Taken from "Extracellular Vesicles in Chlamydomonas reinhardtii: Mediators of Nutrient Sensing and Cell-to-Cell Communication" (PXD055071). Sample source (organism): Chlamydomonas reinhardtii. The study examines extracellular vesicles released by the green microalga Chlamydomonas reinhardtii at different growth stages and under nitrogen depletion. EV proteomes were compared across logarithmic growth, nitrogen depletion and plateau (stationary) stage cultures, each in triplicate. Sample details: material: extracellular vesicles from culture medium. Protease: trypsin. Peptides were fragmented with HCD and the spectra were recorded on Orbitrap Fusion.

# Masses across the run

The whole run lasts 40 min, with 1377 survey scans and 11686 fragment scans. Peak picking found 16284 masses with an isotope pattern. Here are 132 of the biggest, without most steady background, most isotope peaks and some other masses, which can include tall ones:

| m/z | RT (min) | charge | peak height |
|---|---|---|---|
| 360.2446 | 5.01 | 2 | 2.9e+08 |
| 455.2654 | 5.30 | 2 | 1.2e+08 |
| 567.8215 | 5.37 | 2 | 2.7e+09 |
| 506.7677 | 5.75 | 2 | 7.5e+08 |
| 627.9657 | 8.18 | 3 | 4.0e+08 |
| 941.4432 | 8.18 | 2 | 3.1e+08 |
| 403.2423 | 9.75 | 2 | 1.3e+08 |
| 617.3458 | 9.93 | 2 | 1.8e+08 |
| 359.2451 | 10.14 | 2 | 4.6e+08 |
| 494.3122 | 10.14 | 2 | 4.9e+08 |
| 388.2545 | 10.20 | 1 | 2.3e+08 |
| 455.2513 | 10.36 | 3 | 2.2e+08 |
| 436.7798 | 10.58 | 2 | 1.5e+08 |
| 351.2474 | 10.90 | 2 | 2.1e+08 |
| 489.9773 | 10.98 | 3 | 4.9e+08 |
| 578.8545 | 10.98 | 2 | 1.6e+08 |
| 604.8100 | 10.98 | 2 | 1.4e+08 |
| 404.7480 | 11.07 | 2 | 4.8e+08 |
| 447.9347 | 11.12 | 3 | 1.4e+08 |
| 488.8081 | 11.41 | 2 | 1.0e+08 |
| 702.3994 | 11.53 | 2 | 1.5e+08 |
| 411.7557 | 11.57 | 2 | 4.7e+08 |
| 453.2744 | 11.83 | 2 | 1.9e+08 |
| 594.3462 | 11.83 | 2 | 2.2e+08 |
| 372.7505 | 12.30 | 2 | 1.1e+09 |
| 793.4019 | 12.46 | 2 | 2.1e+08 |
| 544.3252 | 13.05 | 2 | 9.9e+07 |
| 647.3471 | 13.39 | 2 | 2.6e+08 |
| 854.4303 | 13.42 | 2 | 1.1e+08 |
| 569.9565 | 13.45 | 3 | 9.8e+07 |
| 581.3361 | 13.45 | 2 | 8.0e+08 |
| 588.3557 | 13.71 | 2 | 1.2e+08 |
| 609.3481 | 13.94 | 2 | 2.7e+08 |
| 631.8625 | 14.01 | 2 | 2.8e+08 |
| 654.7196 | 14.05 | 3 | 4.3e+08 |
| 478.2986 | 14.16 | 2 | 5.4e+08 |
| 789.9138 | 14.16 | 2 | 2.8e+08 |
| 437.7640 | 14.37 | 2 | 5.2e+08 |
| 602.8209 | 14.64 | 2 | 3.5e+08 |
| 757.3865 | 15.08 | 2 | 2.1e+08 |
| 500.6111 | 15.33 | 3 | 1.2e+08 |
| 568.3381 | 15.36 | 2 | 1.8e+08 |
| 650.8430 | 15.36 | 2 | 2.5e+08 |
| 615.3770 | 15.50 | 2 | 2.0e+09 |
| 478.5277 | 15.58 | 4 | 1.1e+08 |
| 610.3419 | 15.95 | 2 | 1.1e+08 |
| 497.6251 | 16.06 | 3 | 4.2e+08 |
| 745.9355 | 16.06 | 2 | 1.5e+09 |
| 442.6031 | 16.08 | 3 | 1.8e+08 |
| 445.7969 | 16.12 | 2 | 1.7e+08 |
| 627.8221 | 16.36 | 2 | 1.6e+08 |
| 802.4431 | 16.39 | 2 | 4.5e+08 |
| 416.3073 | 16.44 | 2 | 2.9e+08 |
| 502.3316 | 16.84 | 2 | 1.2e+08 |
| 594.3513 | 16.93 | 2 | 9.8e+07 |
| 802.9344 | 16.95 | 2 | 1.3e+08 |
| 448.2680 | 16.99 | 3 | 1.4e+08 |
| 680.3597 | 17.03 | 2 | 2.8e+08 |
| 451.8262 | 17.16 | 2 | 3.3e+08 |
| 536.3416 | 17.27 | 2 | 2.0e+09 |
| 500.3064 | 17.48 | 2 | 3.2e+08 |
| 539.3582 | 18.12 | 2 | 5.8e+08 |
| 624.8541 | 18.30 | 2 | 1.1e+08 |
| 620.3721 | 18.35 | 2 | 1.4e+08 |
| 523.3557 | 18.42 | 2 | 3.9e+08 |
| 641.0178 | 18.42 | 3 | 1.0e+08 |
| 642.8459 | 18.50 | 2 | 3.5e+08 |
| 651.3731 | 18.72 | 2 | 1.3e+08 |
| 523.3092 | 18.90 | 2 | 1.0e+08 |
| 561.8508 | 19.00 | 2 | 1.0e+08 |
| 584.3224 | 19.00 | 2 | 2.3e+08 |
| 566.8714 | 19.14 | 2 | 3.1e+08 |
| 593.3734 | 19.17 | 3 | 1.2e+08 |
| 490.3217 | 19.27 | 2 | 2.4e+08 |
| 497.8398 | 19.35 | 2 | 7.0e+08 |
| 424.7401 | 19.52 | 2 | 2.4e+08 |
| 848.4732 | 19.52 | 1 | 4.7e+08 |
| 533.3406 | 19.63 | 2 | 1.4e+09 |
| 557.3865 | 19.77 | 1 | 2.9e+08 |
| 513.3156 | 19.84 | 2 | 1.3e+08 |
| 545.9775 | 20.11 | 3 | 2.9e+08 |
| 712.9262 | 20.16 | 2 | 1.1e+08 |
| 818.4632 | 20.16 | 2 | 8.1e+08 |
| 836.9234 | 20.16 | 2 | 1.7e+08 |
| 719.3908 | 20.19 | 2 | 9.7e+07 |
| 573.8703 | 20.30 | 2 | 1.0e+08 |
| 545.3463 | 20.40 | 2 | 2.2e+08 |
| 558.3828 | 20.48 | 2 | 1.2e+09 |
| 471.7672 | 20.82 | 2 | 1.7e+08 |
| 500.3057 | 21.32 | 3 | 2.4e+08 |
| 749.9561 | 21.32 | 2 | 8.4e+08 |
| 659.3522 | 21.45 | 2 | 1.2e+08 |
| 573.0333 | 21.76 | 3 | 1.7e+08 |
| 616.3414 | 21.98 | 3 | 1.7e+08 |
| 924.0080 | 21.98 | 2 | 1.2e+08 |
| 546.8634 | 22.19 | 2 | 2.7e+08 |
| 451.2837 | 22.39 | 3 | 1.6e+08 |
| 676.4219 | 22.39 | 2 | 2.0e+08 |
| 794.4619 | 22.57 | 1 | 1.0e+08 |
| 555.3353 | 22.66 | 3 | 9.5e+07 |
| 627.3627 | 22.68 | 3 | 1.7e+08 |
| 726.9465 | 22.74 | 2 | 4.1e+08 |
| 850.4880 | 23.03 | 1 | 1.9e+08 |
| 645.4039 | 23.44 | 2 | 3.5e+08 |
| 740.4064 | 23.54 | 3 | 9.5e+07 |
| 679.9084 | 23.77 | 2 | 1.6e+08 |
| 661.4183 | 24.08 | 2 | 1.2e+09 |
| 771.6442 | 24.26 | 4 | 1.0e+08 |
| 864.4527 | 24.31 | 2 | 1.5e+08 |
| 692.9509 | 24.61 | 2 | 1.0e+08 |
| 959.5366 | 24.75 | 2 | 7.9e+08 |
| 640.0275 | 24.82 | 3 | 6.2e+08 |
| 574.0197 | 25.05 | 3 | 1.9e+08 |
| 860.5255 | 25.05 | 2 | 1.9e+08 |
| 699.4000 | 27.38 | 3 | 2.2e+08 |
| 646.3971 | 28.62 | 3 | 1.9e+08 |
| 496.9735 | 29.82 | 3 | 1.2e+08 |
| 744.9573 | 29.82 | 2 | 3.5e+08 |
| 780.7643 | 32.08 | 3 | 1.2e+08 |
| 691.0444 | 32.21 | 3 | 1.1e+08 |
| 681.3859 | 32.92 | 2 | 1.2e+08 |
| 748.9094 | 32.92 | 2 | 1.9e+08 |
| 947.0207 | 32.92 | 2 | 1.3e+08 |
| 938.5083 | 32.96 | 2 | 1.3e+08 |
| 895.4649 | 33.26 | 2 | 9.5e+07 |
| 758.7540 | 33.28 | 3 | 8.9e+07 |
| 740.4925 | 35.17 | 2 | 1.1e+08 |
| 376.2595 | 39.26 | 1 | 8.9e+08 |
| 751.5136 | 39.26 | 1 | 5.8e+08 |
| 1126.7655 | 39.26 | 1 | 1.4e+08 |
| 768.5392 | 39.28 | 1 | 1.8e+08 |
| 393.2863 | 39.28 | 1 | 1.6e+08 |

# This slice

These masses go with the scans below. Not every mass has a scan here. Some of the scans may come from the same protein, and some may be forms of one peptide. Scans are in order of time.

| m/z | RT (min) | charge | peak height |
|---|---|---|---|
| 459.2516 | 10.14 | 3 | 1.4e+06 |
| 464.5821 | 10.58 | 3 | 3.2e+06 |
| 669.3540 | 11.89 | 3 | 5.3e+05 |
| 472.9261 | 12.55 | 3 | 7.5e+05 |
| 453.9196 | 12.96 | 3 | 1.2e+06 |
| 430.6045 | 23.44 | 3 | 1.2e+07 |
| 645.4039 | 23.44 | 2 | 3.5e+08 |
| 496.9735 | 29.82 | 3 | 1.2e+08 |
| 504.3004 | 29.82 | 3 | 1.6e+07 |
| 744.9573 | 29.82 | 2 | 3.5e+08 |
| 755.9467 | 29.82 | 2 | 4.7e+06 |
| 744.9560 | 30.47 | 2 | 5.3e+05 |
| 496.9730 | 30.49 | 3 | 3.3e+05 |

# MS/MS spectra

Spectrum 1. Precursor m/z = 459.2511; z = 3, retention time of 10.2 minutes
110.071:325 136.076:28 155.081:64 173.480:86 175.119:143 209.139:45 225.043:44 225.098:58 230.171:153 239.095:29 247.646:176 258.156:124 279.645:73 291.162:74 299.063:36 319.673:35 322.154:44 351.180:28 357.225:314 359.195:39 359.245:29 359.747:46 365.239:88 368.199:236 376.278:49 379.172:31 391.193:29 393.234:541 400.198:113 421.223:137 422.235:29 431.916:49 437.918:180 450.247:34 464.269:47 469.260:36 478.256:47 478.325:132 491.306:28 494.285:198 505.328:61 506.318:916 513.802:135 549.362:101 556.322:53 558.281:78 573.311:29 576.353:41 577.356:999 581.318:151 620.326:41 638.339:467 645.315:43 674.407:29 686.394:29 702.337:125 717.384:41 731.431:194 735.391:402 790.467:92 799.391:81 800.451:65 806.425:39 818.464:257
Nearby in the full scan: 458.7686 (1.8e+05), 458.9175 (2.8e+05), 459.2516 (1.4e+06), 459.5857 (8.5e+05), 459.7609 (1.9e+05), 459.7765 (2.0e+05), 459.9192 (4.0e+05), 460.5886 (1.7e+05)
Matched peaks:
175.119: y1 +R
322.154: y2 +M(+15.99)
421.223: y3 +V
558.281: y4 +H
279.645: y4(2+)
645.315: y5 +S
702.337: y6 +G
799.391: y7 +P
400.198: y7(2+)
393.234: b1 +(+229.16)-Y
506.318: b2 +L
577.356: b3 +A
674.407: b4 +P
731.431: b5 +G
818.464: b6 +S
258.156: y2-CH4SO
357.225: y3-CH4SO
494.285: y4-CH4SO
247.646: y4-CH4SO(2+)
581.318: y5-CH4SO
638.339: y6-CH4SO
735.391: y7-CH4SO
368.199: y7-CH4SO(2+)
391.193: y7-H2O(2+)
806.425: y8-CH4SO
800.451: b6-H2O
469.260: b7-H2O(2+)
365.239: a1
478.325: a2
549.362: a3
790.467: a6
437.918: precursor-CH4SO(3+)
155.081: int PG
225.098: int SH
379.172: int PGSH
110.071: H immonium
136.076: Y immonium
230.171: intact tag
Putative IDs:
1. (+229.16)-YLAPGSHVM(+15.99)R [confident, 99%]

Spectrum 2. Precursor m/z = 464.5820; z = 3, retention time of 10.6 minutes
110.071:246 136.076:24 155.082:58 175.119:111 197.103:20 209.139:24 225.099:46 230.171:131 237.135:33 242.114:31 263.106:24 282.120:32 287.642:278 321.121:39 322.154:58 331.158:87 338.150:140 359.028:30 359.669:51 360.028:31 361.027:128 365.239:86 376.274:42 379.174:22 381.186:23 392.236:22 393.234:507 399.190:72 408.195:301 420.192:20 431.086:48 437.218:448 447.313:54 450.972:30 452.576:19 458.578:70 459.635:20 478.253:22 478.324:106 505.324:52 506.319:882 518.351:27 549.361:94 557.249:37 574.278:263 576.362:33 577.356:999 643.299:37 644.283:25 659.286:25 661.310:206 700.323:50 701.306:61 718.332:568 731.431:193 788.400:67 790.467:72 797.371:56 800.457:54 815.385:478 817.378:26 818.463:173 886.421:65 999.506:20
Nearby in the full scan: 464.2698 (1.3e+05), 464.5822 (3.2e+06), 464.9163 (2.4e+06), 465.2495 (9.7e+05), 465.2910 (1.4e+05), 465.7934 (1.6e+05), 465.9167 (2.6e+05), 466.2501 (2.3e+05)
Relative to scan 1, this peptide measures about 15.99 Da heavier. The peaks in common include scan 1's b1, b2, b3, b5, b6 and y1. Shifted by that mass, divided by the ion's charge: scan 1's y2 to 338.150, y3 to 437.218, y4 to 574.278, y4(2+) to 287.642, y5 to 661.310.
Matched peaks:
175.119: y1 +R
338.150: y2 +M(+31.99)
437.218: y3 +V
574.278: y4 +H
287.642: y4(2+)
661.310: y5 +S
331.158: y5(2+)
718.332: y6 +G
359.669: y6(2+)
815.385: y7 +P
408.195: y7(2+)
886.421: y8 +A
999.506: y9 +L
393.234: b1 +(+229.16)-Y
506.319: b2 +L
577.356: b3 +A
731.431: b5 +PG
818.463: b6 +S
321.121: y2-NH3
420.192: y3-NH3
557.249: y4-NH3
643.299: y5-H2O
644.283: y5-NH3
322.154: y5-H2O(2+)
700.323: y6-H2O
701.306: y6-NH3
797.371: y7-H2O
399.190: y7-H2O(2+)
800.457: b6-H2O
365.239: a1
478.324: a2
549.361: a3
790.467: a6
458.578: precursor-H2O(3+)
155.082: int PG
197.103: int SH-CO
209.139: int HV-CO
225.099: int SH
237.135: int HV
242.114: int PGS
263.106: int VM(+31.99)
282.120: int GSH
379.174: int PGSH
381.186: int GSHV
110.071: H immonium
136.076: Y immonium
230.171: intact tag
Putative IDs:
1. (+229.16)-YLAPGSHVM(+31.99)R [probable, 90%]

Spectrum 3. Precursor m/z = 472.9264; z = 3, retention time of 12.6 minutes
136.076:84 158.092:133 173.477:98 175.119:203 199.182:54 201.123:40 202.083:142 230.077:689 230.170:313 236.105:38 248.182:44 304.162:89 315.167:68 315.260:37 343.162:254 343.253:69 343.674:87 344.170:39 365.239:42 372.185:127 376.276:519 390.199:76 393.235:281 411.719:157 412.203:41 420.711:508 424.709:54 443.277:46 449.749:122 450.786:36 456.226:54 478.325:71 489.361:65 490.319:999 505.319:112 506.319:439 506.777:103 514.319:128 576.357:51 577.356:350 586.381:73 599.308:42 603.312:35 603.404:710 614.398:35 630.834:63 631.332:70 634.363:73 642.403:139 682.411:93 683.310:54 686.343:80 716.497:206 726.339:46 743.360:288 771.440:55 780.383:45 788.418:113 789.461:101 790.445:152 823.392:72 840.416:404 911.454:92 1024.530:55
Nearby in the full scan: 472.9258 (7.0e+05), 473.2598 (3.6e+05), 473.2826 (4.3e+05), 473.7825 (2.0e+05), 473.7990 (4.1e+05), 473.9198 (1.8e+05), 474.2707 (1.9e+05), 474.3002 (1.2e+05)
Compared with scan 2, the neutral mass is about 25.03 Da heavier. Shared peaks include that scan's b1, b2, b3 and y1. Shifted by that mass, divided by the ion's charge: that scan's y4 to 599.308, y5 to 686.343, y5(2+) to 343.674, y6 to 743.360, y6(2+) to 372.185.
Matched peaks:
175.119: y1 +R
599.308: y4 +H(+57.02)VM
686.343: y5 +S
343.674: y5(2+)
743.360: y6 +G
372.185: y6(2+)
840.416: y7 +P
420.711: y7(2+)
911.454: y8 +A
456.226: y8(2+)
1024.530: y9 +L
393.235: b1 +(+229.16)-Y
506.319: b2 +L
577.356: b3 +A
506.777: b7(2+)
158.092: y1-NH3
726.339: y6-NH3
823.392: y7-NH3
412.203: y7-NH3(2+)
365.239: a1
478.325: a2
136.076: Y immonium
230.170: intact tag
Putative IDs:
1. (+229.16)-YLAPGSH(+57.02)VMR [probable, 90%]

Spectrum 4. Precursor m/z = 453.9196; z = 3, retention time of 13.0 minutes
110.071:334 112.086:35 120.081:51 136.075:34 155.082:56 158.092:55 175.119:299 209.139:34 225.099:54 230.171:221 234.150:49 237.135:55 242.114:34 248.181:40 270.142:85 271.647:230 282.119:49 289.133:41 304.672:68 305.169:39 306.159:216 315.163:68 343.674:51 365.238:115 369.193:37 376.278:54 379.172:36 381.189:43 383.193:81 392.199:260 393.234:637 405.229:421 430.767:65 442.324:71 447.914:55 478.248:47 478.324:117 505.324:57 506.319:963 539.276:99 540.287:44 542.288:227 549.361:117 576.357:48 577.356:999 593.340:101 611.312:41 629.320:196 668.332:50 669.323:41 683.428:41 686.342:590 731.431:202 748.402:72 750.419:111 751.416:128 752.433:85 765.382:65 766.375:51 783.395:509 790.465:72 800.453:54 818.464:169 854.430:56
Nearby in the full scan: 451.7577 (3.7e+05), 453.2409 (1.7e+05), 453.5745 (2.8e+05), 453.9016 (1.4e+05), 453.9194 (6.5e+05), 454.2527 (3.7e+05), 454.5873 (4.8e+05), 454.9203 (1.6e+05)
Relative to scan 3, the neutral mass is about 57.02 Da lighter. The peaks in common include scan 3's b1, b2, b3 and y1. Shifted by that mass, divided by the ion's charge: that scan's y4 to 542.288, y5 to 629.320, y5(2+) to 315.163, y6 to 686.342, y6(2+) to 343.674.
Matched peaks:
175.119: y1 +R
306.159: y2 +M
405.229: y3 +V
542.288: y4 +H
271.647: y4(2+)
629.320: y5 +S
315.163: y5(2+)
686.342: y6 +G
343.674: y6(2+)
783.395: y7 +P
392.199: y7(2+)
854.430: y8 +A
393.234: b1 +(+229.16)-Y
506.319: b2 +L
577.356: b3 +A
731.431: b5 +PG
818.464: b6 +S
158.092: y1-NH3
289.133: y2-NH3
611.312: y5-H2O
668.332: y6-H2O
765.382: y7-H2O
766.375: y7-NH3
383.193: y7-H2O(2+)
800.453: b6-H2O
365.238: a1
478.324: a2
549.361: a3
790.465: a6
447.914: precursor-H2O(3+)
155.082: int PG
209.139: int HV-CO
225.099: int SH
237.135: int HV
242.114: int PGS
282.119: int GSH
379.172: int PGSH
381.189: int GSHV
110.071: H immonium
112.086: R-NH3 immonium
136.075: Y immonium
230.171: intact tag
Putative IDs:
1. (+229.16)-YLAPGSHVMR [confident, 99%]

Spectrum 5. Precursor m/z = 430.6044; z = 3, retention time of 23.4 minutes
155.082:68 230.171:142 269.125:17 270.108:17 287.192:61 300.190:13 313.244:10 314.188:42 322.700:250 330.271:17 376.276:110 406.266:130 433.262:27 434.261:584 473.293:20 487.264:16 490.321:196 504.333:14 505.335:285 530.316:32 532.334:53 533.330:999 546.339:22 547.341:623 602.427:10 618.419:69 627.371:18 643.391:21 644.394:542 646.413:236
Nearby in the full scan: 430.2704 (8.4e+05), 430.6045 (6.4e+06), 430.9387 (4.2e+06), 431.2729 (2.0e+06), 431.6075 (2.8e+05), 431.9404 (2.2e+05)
Matched peaks:
376.276: y1 +K(+229.16)
490.321: y2 +N
547.341: y3 +G
644.394: y4 +P
322.700: y4(2+)
287.192: b1 +(+229.16)-G
434.261: b2 +F
533.330: b3 +V
646.413: b4 +I
473.293: y2-NH3
530.316: y3-NH3
627.371: y4-NH3
314.188: y4-NH3(2+)
406.266: a2
505.335: a3
618.419: a4
155.082: int PG
269.125: int PGN
230.171: intact tag
Putative IDs:
1. (+229.16)-GFVIPGNK(+229.16) [confident, 99%]

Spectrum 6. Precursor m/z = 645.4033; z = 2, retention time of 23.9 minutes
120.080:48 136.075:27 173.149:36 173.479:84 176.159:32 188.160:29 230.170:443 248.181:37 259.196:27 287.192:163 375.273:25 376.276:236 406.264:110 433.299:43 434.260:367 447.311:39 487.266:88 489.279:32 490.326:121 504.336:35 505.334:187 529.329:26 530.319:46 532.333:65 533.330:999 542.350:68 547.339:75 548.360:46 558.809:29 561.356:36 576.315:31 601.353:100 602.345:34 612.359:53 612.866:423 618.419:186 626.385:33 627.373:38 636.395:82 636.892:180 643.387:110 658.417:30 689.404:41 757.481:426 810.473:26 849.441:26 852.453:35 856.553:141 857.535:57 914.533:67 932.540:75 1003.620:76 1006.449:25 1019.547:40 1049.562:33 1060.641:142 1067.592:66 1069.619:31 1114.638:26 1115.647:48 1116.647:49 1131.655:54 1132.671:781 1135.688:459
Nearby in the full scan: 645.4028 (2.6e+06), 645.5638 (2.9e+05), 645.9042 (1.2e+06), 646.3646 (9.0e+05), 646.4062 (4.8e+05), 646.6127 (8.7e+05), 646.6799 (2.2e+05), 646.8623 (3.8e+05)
Same neutral mass as scan 5, in a different charge state. Shared peaks include scan 5's b1, b2, b3, y1, y2 and y3.
Matched peaks:
376.276: y1 +K(+229.16)
490.326: y2 +N
547.339: y3 +G
757.481: y5 +IP
856.553: y6 +V
1003.620: y7 +F
287.192: b1 +(+229.16)-G
434.260: b2 +F
533.330: b3 +V
914.533: b7
529.329: y3-H2O
530.319: y3-NH3
626.385: y4-H2O
627.373: y4-NH3
259.196: a1
406.264: a2
505.334: a3
636.395: precursor-H2O(2+)
636.892: precursor-NH3(2+)
120.080: F immonium
230.170: intact tag
Putative IDs:
1. (+229.16)-GFVIPGNK(+229.16) [confident, 99%]

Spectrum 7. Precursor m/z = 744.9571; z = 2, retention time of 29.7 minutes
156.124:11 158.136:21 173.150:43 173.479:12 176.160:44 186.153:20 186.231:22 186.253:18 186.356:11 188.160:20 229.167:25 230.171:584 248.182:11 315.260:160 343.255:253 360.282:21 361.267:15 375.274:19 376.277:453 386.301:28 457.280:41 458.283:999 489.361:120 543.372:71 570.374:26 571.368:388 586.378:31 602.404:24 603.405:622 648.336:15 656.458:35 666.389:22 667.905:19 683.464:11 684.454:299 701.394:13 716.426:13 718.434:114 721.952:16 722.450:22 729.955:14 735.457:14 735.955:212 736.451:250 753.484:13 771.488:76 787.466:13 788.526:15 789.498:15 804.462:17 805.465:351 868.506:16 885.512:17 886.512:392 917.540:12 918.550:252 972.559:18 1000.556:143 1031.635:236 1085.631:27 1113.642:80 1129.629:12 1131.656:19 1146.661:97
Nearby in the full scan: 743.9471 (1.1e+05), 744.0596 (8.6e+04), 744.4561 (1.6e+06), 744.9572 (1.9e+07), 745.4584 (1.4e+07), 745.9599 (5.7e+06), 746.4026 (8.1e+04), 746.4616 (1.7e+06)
Matched peaks:
376.277: y1 +K(+229.16)
489.361: y2 +I
603.405: y3 +N
718.434: y4 +D
805.465: y5 +S
918.550: y6 +L
1031.635: y7 +I
1146.661: y8 +D
343.255: b1 +(+229.16)-L
458.283: b2 +D
571.368: b3 +I
684.454: b4 +L
771.488: b5 +S
886.512: b6 +D
1000.556: b7 +N
1113.642: b8 +I
586.378: y3-NH3
1129.629: y8-NH3
868.506: b6-H2O
315.260: a1
543.372: a3
656.458: a4
972.559: a7
735.955: precursor-H2O(2+)
736.451: precursor-NH3(2+)
230.171: intact tag
Putative IDs:
1. (+229.16)-LDILSDNIK(+229.16) [confident, 99%]

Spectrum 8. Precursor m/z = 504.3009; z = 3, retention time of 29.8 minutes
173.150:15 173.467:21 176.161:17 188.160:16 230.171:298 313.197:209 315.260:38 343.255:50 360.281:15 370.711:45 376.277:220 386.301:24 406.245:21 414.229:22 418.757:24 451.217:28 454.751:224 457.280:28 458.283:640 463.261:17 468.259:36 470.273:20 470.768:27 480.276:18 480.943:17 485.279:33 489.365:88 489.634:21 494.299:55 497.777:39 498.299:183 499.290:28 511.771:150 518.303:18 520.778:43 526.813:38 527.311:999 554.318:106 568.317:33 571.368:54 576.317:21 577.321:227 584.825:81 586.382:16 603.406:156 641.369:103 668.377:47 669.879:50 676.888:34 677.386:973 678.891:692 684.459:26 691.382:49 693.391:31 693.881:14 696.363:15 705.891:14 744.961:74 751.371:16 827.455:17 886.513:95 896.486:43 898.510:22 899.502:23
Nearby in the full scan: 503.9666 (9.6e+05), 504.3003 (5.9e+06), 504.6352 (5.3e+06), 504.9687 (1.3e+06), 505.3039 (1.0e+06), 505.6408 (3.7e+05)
Compared with scan 7, this peptide measures about 21.98 Da heavier. Recurring here: that scan's b1, b2, b3, b4, y1, y2 and y3. Shifted by that mass: scan 7's y5 to 827.455.
Matched peaks:
376.277: y1 +K(+229.16)
489.365: y2 +I
603.406: y3 +N
370.711: y4(2+) +D(+21.98)
827.455: y5 +S
414.229: y5(2+)
470.768: y6(2+) +L
527.311: y7(2+) +I
584.825: y8(2+) +D
343.255: b1 +(+229.16)-L
458.283: b2 +D
571.368: b3 +I
684.459: b4 +L
586.382: y3-NH3
518.303: y7-H2O(2+)
576.317: y8-NH3(2+)
315.260: a1
498.299: precursor-H2O(3+)
451.217: int ILSD(+21.98)
230.171: intact tag
Putative IDs:
1. (+229.16)-LDILSDNIK(+229.16) plus a sodium ion in place of a proton (+21.982 Da), site not determined [probable, 90%]

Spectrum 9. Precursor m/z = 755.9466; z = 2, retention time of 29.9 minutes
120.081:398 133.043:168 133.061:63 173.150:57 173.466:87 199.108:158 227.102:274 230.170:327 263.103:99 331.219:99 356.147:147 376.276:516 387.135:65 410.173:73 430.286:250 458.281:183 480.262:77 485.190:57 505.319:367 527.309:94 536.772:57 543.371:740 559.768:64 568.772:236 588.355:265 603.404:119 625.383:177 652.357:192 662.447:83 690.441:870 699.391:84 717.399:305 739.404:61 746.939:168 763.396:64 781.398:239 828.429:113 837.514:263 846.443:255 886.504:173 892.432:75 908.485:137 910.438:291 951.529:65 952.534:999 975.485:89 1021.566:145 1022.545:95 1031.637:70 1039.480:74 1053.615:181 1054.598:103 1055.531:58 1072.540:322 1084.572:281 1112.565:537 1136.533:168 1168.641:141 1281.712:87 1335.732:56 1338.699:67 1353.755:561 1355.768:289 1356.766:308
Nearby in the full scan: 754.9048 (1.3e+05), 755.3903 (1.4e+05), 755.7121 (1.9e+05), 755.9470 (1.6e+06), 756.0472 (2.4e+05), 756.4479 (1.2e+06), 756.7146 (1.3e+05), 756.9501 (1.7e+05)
Matched peaks:
376.276: y1 +K(+229.16)
603.404: y3 +NI
1053.615: y7
527.309: y7(2+)
1168.641: y8 +D
458.281: b2 +(+229.16)-LD
908.485: b6
1022.545: b7 +N
430.286: a2
543.371: a3
746.939: precursor-H2O(2+)
230.170: intact tag
Putative IDs:
1. (+229.16)-LDILSDNIK(+229.16), carrying a sodium ion in place of a proton (+21.982 Da) at an undetermined site [possible, 50%]

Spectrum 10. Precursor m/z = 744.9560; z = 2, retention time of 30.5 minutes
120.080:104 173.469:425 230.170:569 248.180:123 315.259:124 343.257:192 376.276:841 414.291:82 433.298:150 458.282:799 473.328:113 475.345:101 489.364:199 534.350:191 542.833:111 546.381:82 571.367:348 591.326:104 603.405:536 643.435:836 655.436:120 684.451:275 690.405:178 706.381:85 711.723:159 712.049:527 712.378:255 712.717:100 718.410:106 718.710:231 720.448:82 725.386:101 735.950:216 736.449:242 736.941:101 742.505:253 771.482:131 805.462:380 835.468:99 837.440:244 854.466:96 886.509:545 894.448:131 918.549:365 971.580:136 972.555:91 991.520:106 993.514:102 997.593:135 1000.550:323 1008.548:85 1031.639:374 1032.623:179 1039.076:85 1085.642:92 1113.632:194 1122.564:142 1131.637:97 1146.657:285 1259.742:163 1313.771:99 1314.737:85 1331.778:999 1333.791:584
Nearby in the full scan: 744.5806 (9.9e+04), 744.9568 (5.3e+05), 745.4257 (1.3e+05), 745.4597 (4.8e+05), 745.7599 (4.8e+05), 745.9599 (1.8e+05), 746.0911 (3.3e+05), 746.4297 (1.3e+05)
The same precursor as scan 7. Shared peaks include scan 7's b8, y1, y2, y3, y5, y6, y7 and y8.
Matched peaks:
376.276: y1 +K(+229.16)
489.364: y2 +I
603.405: y3 +N
805.462: y5 +SD
918.549: y6 +L
1031.639: y7 +I
1146.657: y8 +D
343.257: b1 +(+229.16)-L
458.282: b2 +D
571.367: b3 +I
684.451: b4 +L
771.482: b5 +S
886.509: b6 +D
1000.550: b7 +N
1113.632: b8 +I
315.259: a1
972.555: a7
1085.642: a8
735.950: precursor-H2O(2+)
736.449: precursor-NH3(2+)
230.170: intact tag
Putative IDs:
1. (+229.16)-LDILSDNIK(+229.16) [confident, 99%]

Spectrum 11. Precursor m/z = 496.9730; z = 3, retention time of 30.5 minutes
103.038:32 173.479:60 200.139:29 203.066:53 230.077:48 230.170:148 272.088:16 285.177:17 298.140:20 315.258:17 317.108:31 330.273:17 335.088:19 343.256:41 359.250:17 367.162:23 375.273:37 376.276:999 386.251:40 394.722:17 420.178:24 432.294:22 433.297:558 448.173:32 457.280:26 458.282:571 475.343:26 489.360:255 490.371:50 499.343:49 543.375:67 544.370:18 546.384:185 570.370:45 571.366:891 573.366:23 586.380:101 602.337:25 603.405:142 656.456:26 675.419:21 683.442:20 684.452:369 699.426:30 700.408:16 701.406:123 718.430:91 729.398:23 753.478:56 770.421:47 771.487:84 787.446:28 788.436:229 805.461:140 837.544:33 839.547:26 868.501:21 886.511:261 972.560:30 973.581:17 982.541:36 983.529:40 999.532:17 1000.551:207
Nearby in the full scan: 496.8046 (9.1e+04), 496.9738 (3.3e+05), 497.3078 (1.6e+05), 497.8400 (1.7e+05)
Same neutral mass as scan 10, at another charge and at about the same time. Shared peaks include that scan's b4, b5, b6, b7, y1, y2, y3 and y5.
Matched peaks:
376.276: y1 +K(+229.16)
489.360: y2 +I
603.405: y3 +N
718.430: y4 +D
805.461: y5 +S
343.256: b1 +(+229.16)-L
458.282: b2 +D
571.366: b3 +I
684.452: b4 +L
771.487: b5 +S
886.511: b6 +D
1000.551: b7 +N
359.250: y1-NH3
586.380: y3-NH3
701.406: y4-NH3
787.446: y5-H2O
788.436: y5-NH3
394.722: y5-NH3(2+)
753.478: b5-H2O
868.501: b6-H2O
982.541: b7-H2O
983.529: b7-NH3
315.258: a1
543.375: a3
656.456: a4
972.560: a7
203.066: int SD
230.077: int DN
317.108: int SDN
230.170: intact tag
Putative IDs:
1. (+229.16)-LDILSDNIK(+229.16) [confident, 99%]

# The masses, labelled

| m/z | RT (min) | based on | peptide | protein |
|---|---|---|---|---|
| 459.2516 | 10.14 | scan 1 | (+229.16)-YLAPGSHVM(+15.99)R | Hydroxyproline-rich cell wall protein (A0A2K3CSD7) |
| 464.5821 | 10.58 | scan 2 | (+229.16)-YLAPGSHVM(+31.99)R | Hydroxyproline-rich cell wall protein (A0A2K3CSD7) |
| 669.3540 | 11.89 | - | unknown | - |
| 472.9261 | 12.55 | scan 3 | (+229.16)-YLAPGSH(+57.02)VMR | Hydroxyproline-rich cell wall protein (A0A2K3CSD7) |
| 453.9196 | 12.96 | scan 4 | (+229.16)-YLAPGSHVMR | Hydroxyproline-rich cell wall protein (A0A2K3CSD7) |
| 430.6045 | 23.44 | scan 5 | (+229.16)-GFVIPGNK(+229.16) | Hydroxyproline-rich cell wall protein (A0A2K3CSD7) |
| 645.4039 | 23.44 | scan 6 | (+229.16)-GFVIPGNK(+229.16) | Hydroxyproline-rich cell wall protein (A0A2K3CSD7) |
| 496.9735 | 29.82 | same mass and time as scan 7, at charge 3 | (+229.16)-LDILSDNIK(+229.16) | Hydroxyproline-rich cell wall protein (A0A2K3CSD7) |
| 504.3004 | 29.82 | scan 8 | (+229.16)-LDILSDNIK(+229.16) and a sodium ion in place of a proton (+21.982 Da), position not fixed by the fragments | Hydroxyproline-rich cell wall protein (A0A2K3CSD7) |
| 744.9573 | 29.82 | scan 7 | (+229.16)-LDILSDNIK(+229.16) | Hydroxyproline-rich cell wall protein (A0A2K3CSD7) |
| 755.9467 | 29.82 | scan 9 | (+229.16)-LDILSDNIK(+229.16), carrying a sodium ion in place of a proton (+21.982 Da) at an undetermined site (only a guess) | Hydroxyproline-rich cell wall protein (A0A2K3CSD7), if the peptide is right |
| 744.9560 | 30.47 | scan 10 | (+229.16)-LDILSDNIK(+229.16) | Hydroxyproline-rich cell wall protein (A0A2K3CSD7) |
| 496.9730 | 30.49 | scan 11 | (+229.16)-LDILSDNIK(+229.16) | Hydroxyproline-rich cell wall protein (A0A2K3CSD7) |

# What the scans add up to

- Scans 1, 2, 3, 4, 5, 6, 7, 8, 10 and 11: 3 peptides of Hydroxyproline-rich cell wall protein (CHLRE_16g693600v5, A0A2K3CSD7). These scans cover residues 35-53 and 67-74 of its 385 residues. Scan 9 may belong here too.